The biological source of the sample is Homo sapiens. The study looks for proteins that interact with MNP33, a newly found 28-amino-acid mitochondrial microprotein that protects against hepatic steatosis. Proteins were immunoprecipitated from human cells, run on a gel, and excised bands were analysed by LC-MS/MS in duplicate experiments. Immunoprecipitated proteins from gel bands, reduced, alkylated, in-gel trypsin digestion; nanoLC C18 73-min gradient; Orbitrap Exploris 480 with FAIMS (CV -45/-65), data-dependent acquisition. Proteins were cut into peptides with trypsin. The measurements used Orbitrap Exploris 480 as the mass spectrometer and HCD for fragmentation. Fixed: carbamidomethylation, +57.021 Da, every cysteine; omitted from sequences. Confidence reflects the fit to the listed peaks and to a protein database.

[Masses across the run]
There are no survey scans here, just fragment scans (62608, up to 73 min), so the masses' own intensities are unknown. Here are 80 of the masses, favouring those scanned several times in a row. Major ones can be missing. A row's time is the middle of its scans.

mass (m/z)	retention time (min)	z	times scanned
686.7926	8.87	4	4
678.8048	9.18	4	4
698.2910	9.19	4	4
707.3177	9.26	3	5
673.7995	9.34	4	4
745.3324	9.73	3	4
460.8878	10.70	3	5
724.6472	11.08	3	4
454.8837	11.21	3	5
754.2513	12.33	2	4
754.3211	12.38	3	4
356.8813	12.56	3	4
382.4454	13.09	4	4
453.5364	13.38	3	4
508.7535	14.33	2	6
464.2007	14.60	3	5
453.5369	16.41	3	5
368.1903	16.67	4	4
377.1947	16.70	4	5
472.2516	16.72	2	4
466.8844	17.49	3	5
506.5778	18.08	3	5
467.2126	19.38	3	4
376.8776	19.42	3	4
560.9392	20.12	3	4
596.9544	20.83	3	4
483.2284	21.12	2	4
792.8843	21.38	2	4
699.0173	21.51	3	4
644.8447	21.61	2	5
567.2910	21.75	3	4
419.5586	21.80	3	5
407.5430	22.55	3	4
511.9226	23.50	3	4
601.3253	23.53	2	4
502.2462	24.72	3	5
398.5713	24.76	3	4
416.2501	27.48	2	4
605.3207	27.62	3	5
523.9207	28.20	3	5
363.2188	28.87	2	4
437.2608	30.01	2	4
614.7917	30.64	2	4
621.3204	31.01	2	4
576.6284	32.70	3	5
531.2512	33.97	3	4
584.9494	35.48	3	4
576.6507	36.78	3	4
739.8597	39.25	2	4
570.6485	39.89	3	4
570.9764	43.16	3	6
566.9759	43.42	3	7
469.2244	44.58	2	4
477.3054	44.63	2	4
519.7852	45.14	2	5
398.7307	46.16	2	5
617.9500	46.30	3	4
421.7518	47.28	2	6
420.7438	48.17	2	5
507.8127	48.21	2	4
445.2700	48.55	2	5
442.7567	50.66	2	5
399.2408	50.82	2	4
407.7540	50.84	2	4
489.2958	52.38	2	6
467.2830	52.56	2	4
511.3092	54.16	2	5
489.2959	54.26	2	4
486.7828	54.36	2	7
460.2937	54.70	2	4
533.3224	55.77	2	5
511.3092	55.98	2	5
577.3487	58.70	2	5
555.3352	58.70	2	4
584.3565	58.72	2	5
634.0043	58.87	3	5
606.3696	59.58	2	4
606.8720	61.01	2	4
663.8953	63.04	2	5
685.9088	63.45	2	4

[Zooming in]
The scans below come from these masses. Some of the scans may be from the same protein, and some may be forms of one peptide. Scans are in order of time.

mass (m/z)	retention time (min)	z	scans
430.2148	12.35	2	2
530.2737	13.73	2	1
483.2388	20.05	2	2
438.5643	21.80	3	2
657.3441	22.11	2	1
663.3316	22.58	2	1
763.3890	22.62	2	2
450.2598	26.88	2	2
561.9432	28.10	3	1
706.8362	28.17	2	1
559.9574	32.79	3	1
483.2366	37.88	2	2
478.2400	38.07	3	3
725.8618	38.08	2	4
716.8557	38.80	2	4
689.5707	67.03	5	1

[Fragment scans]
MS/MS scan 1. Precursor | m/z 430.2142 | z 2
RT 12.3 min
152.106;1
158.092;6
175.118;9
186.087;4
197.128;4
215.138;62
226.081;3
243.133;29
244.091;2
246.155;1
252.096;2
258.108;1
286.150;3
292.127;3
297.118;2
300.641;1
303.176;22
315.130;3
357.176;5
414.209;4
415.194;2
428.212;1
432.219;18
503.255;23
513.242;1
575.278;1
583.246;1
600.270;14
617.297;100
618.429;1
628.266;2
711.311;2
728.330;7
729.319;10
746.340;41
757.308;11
Suggested sequence: LENAEGAR [99%]
Source protein: Stress-70 protein, mitochondrial (HSPA9, P38646)
What each peak is: 617.297 [y6]; 215.138 [a2]; 746.340 [y7]; 243.133 [b2]; 503.255 [y5]; 303.176 [y3]; 432.219 [y4]; 600.270 [y6-17]; 729.319 [y7-17]; 175.118 [y1]; 728.330 [y7-18]; 158.092 [y1-17]; 357.176 [b3]; 186.087 [internal NA]; 414.209 [y4-18]; 315.130 [internal ENA]; 286.150 [y3-17]; 226.081 [internal EN-18]; 415.194 [y4-17]; 297.118 [internal ENA-18]; 244.091 [internal EN]; 246.155 [y2]; 300.641 [y6-17^2]; 258.108 [internal AEG]; 428.212 [b4]

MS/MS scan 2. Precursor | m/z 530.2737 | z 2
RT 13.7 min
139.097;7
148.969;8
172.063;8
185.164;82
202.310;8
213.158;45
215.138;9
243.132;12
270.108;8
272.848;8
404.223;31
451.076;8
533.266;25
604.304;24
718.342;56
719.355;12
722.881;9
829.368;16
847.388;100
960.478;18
Suggested sequence: VLENAEGART [99%]
Source protein: Stress-70 protein, mitochondrial (HSPA9, P38646)
What each peak is: 847.388 [y8]; 185.164 [a2]; 718.342 [y7]; 213.158 [b2]; 404.223 [y4]; 533.266 [y5]; 604.304 [y6]; 960.478 [y9]; 243.132 [internal LE]; 215.138 [internal LE-28]

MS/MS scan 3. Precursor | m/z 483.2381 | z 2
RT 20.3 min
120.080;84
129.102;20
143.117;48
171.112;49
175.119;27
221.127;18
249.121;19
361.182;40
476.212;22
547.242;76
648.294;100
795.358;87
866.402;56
Suggested sequence: VAFTADGER [99%]
Source protein: Stress-70 protein, mitochondrial (HSPA9, P38646)
What each peak is: 648.294 [y6]; 795.358 [y7]; 120.080 [imm(F)]; 547.242 [y5]; 866.402 [y8]; 171.112 [b2]; 143.117 [a2]; 361.182 [y3]; 175.119 [y1]; 476.212 [y4]; 249.121 [internal FT]; 221.127 [internal FT-28]

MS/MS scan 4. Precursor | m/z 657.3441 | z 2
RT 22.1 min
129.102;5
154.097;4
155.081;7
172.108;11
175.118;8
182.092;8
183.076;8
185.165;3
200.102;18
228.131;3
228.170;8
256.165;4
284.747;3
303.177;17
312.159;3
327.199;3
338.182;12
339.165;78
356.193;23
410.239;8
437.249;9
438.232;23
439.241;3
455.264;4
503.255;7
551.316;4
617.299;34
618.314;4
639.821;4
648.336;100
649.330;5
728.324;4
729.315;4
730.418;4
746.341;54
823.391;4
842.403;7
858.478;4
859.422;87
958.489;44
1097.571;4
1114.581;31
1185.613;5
Compared with scan 1, the neutral mass is about 454.26 Da heavier. Recurring here: that scan's y1, y3, y5, y6 and y7.
Suggested sequence: QAK[+27.9949]VLENAEGAR [90%]
Source protein: Stress-70 protein, mitochondrial (HSPA9, P38646)
What each peak is: 648.336 [precursor-18^2]; 859.422 [y8]; 339.165 [b3-17]; 746.341 [y7]; 958.489 [y9]; 617.299 [y6]; 1114.581 [y10]; 438.232 [b4-17]; 356.193 [b3]; 200.102 [b2]; 303.177 [y3]; 338.182 [b3-18]; 172.108 [a2]; 437.249 [b4-18]; 182.092 [b2-18]; 228.170 [internal K[+27.9949]V-28]; 175.118 [y1]; 183.076 [b2-17]; 503.255 [y5]; 842.403 [y8-17]; 1185.613 [y11]; 728.324 [y7-18]; 729.315 [y7-17]; 455.264 [b4]; 551.316 [b5-17]; 256.165 [internal K[+27.9949]V]; 327.199 [internal AK[+27.9949]V]

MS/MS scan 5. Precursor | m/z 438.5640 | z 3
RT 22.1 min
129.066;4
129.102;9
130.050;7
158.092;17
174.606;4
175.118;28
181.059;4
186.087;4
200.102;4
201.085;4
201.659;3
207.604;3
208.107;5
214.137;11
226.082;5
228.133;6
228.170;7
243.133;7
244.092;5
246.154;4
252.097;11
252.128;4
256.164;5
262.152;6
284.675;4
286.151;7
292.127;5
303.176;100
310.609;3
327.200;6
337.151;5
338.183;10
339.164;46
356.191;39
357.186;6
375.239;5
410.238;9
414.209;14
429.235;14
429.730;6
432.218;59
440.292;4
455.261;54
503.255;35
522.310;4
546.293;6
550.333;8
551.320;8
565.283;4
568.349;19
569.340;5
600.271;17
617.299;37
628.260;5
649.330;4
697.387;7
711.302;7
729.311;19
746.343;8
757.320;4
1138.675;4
Same neutral mass as scan 4, at another charge and at about the same time. Shared peaks include scan 4's b2, b3, b4, y1, y3, y5, y6 and y7.
Suggested sequence: QAK[+27.9949]VLENAEGAR [90%]
Source protein: Stress-70 protein, mitochondrial (HSPA9, P38646)
What each peak is: 303.176 [y3]; 432.218 [y4]; 455.261 [b4]; 339.164 [b3-17]; 356.191 [b3]; 617.299 [y6]; 503.255 [y5]; 175.118 [y1]; 729.311 [y7-17]; 568.349 [b5]; 600.271 [y6-17]; 158.092 [y1-17]; 414.209 [y4-18]; 338.183 [b3-18]; 551.320 [b5-17]; 746.343 [y7]; 550.333 [b5-18]; 228.170 [internal K[+27.9949]V-28]; 697.387 [b6]; 286.151 [y3-17]; 243.133 [internal LE]; 327.200 [internal AK[+27.9949]V]; 228.133 [b4^2]; 226.082 [internal EN-18]; 244.092 [internal EN]; 256.164 [internal K[+27.9949]V]; 284.675 [b5^2]; 252.128 [y5^2]; 129.066 [internal GA]; 246.154 [y2]; 201.085 [internal AE]; 186.087 [internal NA]; 200.102 [b2]

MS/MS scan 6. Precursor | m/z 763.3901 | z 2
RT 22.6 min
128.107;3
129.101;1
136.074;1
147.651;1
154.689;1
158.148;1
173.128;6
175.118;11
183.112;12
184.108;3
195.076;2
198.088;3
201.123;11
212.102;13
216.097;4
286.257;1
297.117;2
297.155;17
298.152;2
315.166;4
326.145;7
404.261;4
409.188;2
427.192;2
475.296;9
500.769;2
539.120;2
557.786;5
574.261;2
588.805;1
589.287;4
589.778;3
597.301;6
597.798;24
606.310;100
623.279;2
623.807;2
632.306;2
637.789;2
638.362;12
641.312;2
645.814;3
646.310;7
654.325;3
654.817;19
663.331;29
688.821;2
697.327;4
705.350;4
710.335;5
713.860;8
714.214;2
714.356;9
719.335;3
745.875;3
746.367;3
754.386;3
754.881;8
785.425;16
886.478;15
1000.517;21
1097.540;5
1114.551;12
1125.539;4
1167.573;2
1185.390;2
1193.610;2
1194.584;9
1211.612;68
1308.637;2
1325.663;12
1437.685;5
Suggested sequence: VTNPNNTFYATKR [99%]
Source protein: Stress-70 protein, mitochondrial (HSPA9, P38646)
What each peak is: 606.310 [y10^2]; 1211.612 [y10]; 663.331 [y11^2]; 597.798 [y10-17^2]; 1000.517 [y8]; 654.817 [y11-17^2]; 297.155 [b3-18]; 785.425 [y6]; 886.478 [y7]; 212.102 [internal NP]; 1325.663 [y11]; 1114.551 [y9]; 183.112 [b2-18]; 638.362 [y5]; 201.123 [b2]; 175.118 [y1]; 1194.584 [y10-17]; 714.356 [y12^2 13C]; 475.296 [y4]; 754.881 [precursor-17^2]; 713.860 [y12^2]; 326.145 [internal NPN]; 173.128 [a2]; 597.301 [y10-18^2]; 557.786 [y9^2]; 1097.540 [y9-17]; 404.261 [y3]; 216.097 [internal TN]; 315.166 [b3]; 705.350 [y12-17^2]; 754.386 [precursor-18^2]; 198.088 [internal TN-18]; 654.325 [y11-18^2]; 184.108 [internal NP-28]; 427.192 [internal TNPN]; 500.769 [y8^2]; 1308.637 [y11-17]; 1193.610 [y10-18]; 574.261 [internal PNNTF]; 623.279 [b6-17]; 136.074 [imm(Y)]

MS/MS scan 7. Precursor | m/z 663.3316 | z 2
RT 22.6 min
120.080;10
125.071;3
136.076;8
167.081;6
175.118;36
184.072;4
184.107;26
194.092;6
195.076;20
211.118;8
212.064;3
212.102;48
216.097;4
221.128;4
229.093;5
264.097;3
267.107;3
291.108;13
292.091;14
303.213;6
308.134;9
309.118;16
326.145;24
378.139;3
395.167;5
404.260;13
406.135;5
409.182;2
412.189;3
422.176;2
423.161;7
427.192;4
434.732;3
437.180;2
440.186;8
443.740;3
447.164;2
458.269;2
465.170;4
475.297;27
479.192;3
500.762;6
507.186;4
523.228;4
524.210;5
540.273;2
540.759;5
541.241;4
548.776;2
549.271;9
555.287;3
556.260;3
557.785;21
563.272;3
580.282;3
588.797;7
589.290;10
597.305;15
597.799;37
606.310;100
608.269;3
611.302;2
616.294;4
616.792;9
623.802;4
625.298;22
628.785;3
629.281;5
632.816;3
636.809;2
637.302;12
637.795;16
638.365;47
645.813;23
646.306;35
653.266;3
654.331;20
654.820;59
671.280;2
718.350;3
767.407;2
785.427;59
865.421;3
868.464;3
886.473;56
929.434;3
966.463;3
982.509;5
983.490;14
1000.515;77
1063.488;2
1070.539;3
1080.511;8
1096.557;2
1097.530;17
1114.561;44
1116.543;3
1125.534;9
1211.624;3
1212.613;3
Against scan 6, this peptide measures about 200.12 Da lighter. Recurring here: that scan's y5, y6, y7, y8, y8^2, y9, y9^2 and y10^2.
Suggested sequence: NPNNTFYATKR [99%]
Source protein: Stress-70 protein, mitochondrial (HSPA9, P38646)
What each peak is: 606.310 [y10^2]; 1000.515 [y8]; 654.820 [precursor-17^2]; 785.427 [y6]; 886.473 [y7]; 212.102 [b2]; 638.365 [y5]; 1114.561 [y9]; 597.799 [y10-17^2]; 175.118 [y1]; 475.297 [y4]; 184.107 [a2]; 326.145 [b3]; 557.785 [y9^2]; 195.076 [b2-17]; 654.331 [precursor-18^2]; 1097.530 [y9-17]; 309.118 [b3-17]; 597.305 [y10-18^2]; 983.490 [y8-17]; 404.260 [y3]; 120.080 [imm(F)]; 308.134 [b3-18]; 549.271 [y9-17^2]; 440.186 [b4]; 136.076 [imm(Y)]; 423.161 [b4-17]; 194.092 [b2-18]; 303.213 [y2]; 500.762 [y8^2]; 524.210 [b5-17]; 229.093 [internal NN]; 982.509 [y8-18]; 523.228 [b5-18]; 427.192 [internal PNNT]; 216.097 [internal NT]; 868.464 [y7-18]; 434.732 [y7-18^2]; 443.740 [y7^2]; 458.269 [y4-17]; 548.776 [y9-18^2]; 422.176 [b4-18]; 1096.557 [y9-18]; 671.280 [b6-17]

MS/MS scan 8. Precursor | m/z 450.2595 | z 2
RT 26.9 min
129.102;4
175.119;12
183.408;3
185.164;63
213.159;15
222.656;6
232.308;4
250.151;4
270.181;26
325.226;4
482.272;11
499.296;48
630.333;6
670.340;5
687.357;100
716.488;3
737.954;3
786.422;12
Suggested sequence: LVGMPAK[+27.9949]R [90%]
Source protein: Stress-70 protein, mitochondrial (HSPA9, P38646)
What each peak is: 687.357 [y6]; 185.164 [a2]; 499.296 [y4]; 270.181 [b3]; 213.159 [b2]; 175.119 [y1]; 786.422 [y7]; 482.272 [y4-17]; 630.333 [y5]; 670.340 [y6-17]; 250.151 [y4^2]

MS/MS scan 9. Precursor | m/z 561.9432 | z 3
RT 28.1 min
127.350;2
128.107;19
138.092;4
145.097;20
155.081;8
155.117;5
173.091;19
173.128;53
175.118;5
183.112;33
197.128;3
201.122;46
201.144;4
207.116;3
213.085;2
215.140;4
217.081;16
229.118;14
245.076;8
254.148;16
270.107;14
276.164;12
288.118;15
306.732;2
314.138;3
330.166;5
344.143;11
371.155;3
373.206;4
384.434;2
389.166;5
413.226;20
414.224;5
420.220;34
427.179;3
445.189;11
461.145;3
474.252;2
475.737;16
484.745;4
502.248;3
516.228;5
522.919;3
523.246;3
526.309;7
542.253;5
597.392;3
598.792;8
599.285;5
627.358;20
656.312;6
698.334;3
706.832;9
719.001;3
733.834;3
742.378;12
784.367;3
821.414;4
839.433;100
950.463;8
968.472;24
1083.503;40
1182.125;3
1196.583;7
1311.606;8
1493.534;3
Suggested sequence: VTATDLDEPDTLHTR [99%]
Source protein: Desmocollin-1 (DSC1, Q08554), a common contaminant
What each peak is: 839.433 [y7]; 173.128 [a2]; 201.122 [b2]; 1083.503 [y9]; 420.220 [y7^2]; 183.112 [b2-18]; 968.472 [y8]; 413.226 [y3]; 627.358 [y5]; 145.097 [internal TA-28]; 173.091 [internal TA]; 475.737 [y8-18^2]; 254.148 [b3-18]; 217.081 [internal TD]; 288.118 [internal ATD]; 229.118 [internal DL]; 270.107 [internal ATD-18]; 742.378 [y6]; 276.164 [y2]; 344.143 [internal DLD]; 445.189 [internal TDLD]; 706.832 [y12^2]; 598.792 [y10^2]; 155.081 [internal TA-18]; 1311.606 [y11]; 245.076 [internal DE]; 950.463 [y8-18]; 526.309 [y4]; 1196.583 [y10]; 656.312 [y11^2]; 542.253 [y9^2]; 330.166 [internal TDL]; 389.166 [internal TATD]; 175.118 [y1]; 373.206 [b4]; 821.414 [y7-18]; 215.140 [internal TL]; 484.745 [y8^2]; 698.334 [b7-18]; 207.116 [y3^2]; 784.367 [y14-17^2]; 197.128 [internal TL-18]; 733.834 [y13-17^2]; 213.085 [internal PD]

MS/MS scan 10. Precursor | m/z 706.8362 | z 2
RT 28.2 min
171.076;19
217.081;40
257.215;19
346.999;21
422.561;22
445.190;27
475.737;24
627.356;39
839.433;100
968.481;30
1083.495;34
Relative to scan 9, this peptide measures about 271.15 Da lighter. Shared peaks include scan 9's y5, y7, y8 and y9.
Suggested sequence: TDLDEPDTLHTR [90%]
Source protein: Desmocollin-1 (DSC1, Q08554), a common contaminant
What each peak is: 839.433 [y7]; 217.081 [b2]; 627.356 [y5]; 1083.495 [y9]; 968.481 [y8]; 445.190 [b4]; 475.737 [y8-18^2]

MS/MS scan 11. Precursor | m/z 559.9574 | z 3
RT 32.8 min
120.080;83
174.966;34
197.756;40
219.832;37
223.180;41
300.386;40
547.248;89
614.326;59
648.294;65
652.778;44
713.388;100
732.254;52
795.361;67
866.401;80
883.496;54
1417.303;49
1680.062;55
Compared with scan 3, the neutral mass is about 712.39 Da heavier. Recurring here: scan 3's y5, y6, y7 and y8. Shifted by that mass: that scan's b2 to 883.496 (b9 here).
Suggested sequence: ARTTPSVVAFTADGER [90%]
Source protein: Stress-70 protein, mitochondrial (HSPA9, P38646)
What each peak is: 713.388 [b7]; 547.248 [y5]; 120.080 [imm(F)]; 866.401 [y8]; 795.361 [y7]; 648.294 [y6]; 614.326 [b6]; 883.496 [b9]

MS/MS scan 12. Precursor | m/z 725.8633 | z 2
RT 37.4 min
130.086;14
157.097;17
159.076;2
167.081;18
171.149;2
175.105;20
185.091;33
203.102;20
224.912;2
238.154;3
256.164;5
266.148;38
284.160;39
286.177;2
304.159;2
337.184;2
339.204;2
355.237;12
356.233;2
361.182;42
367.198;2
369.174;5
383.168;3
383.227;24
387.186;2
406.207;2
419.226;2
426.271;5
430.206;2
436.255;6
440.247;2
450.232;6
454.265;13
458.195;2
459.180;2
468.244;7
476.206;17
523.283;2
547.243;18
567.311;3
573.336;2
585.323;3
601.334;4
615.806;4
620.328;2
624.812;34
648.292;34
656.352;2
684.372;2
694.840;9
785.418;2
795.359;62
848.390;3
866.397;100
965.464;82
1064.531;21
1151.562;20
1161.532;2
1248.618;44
Relative to scan 11, the neutral mass is about 227.14 Da lighter. Shared peaks include scan 11's y5, y6, y7 and y8. Shifted by that mass: that scan's b6 to 387.186 (b4 here), b9 to 656.352 (b7 here).
Suggested sequence: TTPSVVAFTADGER [99%]
Source protein: Stress-70 protein, mitochondrial (HSPA9, P38646)
What each peak is: 866.397 [y8]; 965.464 [y9]; 795.359 [y7]; 1248.618 [y12]; 361.182 [y3]; 284.160 [internal PSV]; 266.148 [internal PSV-18]; 648.292 [y6]; 624.812 [y12^2]; 185.091 [b2-18]; 383.227 [internal PSVV]; 1064.531 [y10]; 175.105 [a2]; 203.102 [b2]; 1151.562 [y11]; 547.243 [y5]; 476.206 [y4]; 454.265 [internal PSVVA]; 468.244 [b5-18]; 369.174 [b4-18]; 615.806 [y12-18^2]; 601.334 [internal PSVVAF]; 848.390 [y8-18]; 585.323 [b6]; 567.311 [b6-18]; 656.352 [b7]; 387.186 [b4]; 458.195 [y4-18]; 286.177 [internal SVV]; 459.180 [y4-17]; 304.159 [y2]; 419.226 [internal VAFT]; 785.418 [b8-18]

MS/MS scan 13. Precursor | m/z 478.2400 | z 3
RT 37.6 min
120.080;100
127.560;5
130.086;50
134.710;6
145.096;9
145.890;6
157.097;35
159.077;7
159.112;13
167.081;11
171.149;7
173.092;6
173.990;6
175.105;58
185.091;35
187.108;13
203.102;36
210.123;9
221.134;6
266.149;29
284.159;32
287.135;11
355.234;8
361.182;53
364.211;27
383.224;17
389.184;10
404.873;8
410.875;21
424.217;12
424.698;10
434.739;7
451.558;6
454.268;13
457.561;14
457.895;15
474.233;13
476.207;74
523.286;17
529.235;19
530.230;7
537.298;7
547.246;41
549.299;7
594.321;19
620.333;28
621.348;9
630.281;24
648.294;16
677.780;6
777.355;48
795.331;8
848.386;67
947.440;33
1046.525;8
Compared with scan 12, the neutral mass is about 18.01 Da lighter. Shared peaks include that scan's b2, y3, y4 and y5. Moved by the same mass: that scan's y6 to 630.281, y7 to 777.355, y8 to 848.386, y10 to 1046.525.
Suggested sequence: TTPSVVAFT[-18.0106]ADGER [85%]; or anything else [15%]
Source protein: Stress-70 protein, mitochondrial (HSPA9, P38646)
What each peak is: 120.080 [imm(F)]; 476.207 [y4]; 848.386 [y8]; 175.105 [a2]; 361.182 [y3]; 777.355 [y7]; 547.246 [y5]; 203.102 [b2]; 185.091 [b2-18]; 284.159 [internal PSV]; 266.149 [internal PSV-18]; 630.281 [y6]; 410.875 [y12^3]; 529.235 [y5-18]; 474.233 [y9^2]; 454.268 [internal PSVVA]; 159.112 [internal SV-28]; 187.108 [internal SV]; 287.135 [y2-17]; 389.184 [y7^2]; 424.698 [y8^2]; 1046.525 [y10]

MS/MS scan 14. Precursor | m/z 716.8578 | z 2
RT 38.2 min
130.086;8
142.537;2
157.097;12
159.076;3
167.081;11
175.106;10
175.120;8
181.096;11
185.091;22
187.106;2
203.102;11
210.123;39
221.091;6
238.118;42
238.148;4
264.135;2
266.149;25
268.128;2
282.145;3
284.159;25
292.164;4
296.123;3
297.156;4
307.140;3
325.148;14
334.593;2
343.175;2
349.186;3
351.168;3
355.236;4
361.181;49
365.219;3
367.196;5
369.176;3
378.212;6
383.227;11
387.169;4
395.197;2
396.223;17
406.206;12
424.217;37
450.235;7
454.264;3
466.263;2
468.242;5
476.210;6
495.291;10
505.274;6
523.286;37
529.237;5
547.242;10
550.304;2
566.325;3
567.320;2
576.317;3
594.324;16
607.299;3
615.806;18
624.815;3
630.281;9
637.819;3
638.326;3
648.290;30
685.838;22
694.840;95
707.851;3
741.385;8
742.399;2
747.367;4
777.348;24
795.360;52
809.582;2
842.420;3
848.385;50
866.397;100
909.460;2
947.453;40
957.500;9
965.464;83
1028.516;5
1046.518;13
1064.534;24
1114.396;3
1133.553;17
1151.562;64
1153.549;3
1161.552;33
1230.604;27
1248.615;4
Suggested sequence: T[-18.0106]TPSVVAFTADGER [45%]; or TT[-18.0106]PSVVAFTADGER [45%]
The doubt is over which residue is modified.
Source protein: Stress-70 protein, mitochondrial (HSPA9, P38646)
What each peak is (top candidate): 866.397 [y8]; 965.464 [y9]; 1151.562 [y11]; 795.360 [y7]; 848.385 [y8-18]; 361.181 [y3]; 947.453 [y9-18]; 648.290 [y6]; 1230.604 [y12-18]; 266.149 [internal PSV-18]; 284.159 [internal PSV]; 777.348 [y7-18]; 1064.534 [y10]; 185.091 [b2]; 615.806 [y12-18^2]; 1133.553 [y11-18]; 1046.518 [y10-18]; 157.097 [a2]; 167.081 [b2-18]; 383.227 [internal PSVV]; 547.242 [y5]; 957.500 [b10]; 630.281 [y6-18]; 175.120 [y1]; 450.235 [b5-18]; 476.210 [y4]; 468.242 [b5]; 529.237 [y5-18]; 1248.615 [y12]; 454.264 [internal PSVVA]; 351.168 [b4-18]; 369.176 [b4]; 282.145 [b3]; 707.851 [precursor-18^2]; 624.815 [y12^2]; 187.106 [internal SV]; 264.135 [b3-18]; 343.175 [y3-18]

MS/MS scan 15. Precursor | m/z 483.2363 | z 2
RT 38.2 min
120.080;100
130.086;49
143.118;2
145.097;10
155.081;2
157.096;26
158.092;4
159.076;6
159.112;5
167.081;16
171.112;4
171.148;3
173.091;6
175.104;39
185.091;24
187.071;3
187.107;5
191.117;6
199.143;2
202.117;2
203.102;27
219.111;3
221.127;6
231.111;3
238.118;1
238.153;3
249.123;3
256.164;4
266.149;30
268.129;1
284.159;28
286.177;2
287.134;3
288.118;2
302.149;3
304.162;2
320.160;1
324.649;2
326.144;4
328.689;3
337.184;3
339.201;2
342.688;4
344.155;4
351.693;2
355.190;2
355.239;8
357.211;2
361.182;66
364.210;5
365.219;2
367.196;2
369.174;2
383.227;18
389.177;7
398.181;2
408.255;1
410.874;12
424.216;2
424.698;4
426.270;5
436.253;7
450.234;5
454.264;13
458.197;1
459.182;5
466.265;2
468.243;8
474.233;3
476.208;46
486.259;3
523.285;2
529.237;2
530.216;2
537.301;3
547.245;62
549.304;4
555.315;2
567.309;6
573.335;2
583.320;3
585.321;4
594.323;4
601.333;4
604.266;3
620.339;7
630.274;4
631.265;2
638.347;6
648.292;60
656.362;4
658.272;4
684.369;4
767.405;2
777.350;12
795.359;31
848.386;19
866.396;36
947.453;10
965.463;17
Same precursor as scan 3, but 18 min later. Shared peaks include that scan's b2, y3, y4, y5, y6, y7 and y8.
Suggested sequence: VAFTADGER [99%]
Source protein: Stress-70 protein, mitochondrial (HSPA9, P38646)
What each peak is: 120.080 [imm(F)]; 361.182 [y3]; 547.245 [y5]; 648.292 [y6]; 476.208 [y4]; 866.396 [y8]; 795.359 [y7]; 848.386 [y8-18]; 965.463 [precursor]; 777.350 [y7-18]; 145.097 [internal TA-28]; 389.177 [y7-18^2]; 191.117 [internal AF-28]; 159.076 [internal AD-28]; 173.091 [internal TA]; 221.127 [internal FT-28]; 459.182 [y4-17]; 158.092 [y1-17]; 424.698 [y8-18^2]; 171.112 [b2]; 344.155 [y3-17]; 187.071 [internal AD]; 287.134 [y2-17]; 231.111 [internal FT-18]; 249.123 [internal FT]; 302.149 [internal AFT-18]; 219.111 [internal AF]; 474.233 [precursor-18^2]; 288.118 [internal TAD]; 143.118 [a2]; 530.216 [y5-17]; 529.237 [y5-18]; 631.265 [y6-17]; 324.649 [y6^2]; 155.081 [internal TA-18]; 304.162 [y2]; 398.181 [y7^2]; 458.197 [y4-18]; 320.160 [internal AFT]

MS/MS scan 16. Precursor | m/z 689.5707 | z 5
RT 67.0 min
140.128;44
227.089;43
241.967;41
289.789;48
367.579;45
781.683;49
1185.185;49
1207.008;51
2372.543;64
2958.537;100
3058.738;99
Suggested sequence: SPVSLTAHSLIGASPKQTNLTKAQEVHSTGINR selected as M+1 [35%]; or anything else [65%]
What each peak is: none

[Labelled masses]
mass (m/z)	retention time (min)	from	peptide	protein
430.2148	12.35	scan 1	LENAEGAR	HSPA9
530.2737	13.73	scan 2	VLENAEGART	HSPA9
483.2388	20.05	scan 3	VAFTADGER	HSPA9
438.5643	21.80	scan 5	QAK[+27.9949]VLENAEGAR	HSPA9
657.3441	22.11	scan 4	QAK[+27.9949]VLENAEGAR	HSPA9
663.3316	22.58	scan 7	NPNNTFYATKR	HSPA9
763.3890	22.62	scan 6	VTNPNNTFYATKR	HSPA9
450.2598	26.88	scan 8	LVGMPAK[+27.9949]R	HSPA9
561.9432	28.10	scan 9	VTATDLDEPDTLHTR	DSC1, a contaminant
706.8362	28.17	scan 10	TDLDEPDTLHTR	DSC1, a contaminant
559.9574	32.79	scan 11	ARTTPSVVAFTADGER	HSPA9
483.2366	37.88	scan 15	VAFTADGER	HSPA9
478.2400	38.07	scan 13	TTPSVVAFT[-18.0106]ADGER	HSPA9
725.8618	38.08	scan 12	TTPSVVAFTADGER	HSPA9
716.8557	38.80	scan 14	T[-18.0106]TPSVVAFTADGER (site uncertain)	HSPA9
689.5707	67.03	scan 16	SPVSLTAHSLIGASPKQTNLTKAQEVHSTGINR selected as M+1 (only a guess)	-

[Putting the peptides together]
- Scans 1, 2, 3, 4, 5, 6, 7, 8, 11, 12, 13, 14 and 15: 9 peptides of Stress-70 protein, mitochondrial (HSPA9, P38646). These scans cover residues 74-107 and 110-122 of its 679 residues.
- Scans 9 and 10: 2 peptides of Desmocollin-1 (DSC1, Q08554), a common contaminant. These scans cover residues 264-278 of its 894 residues.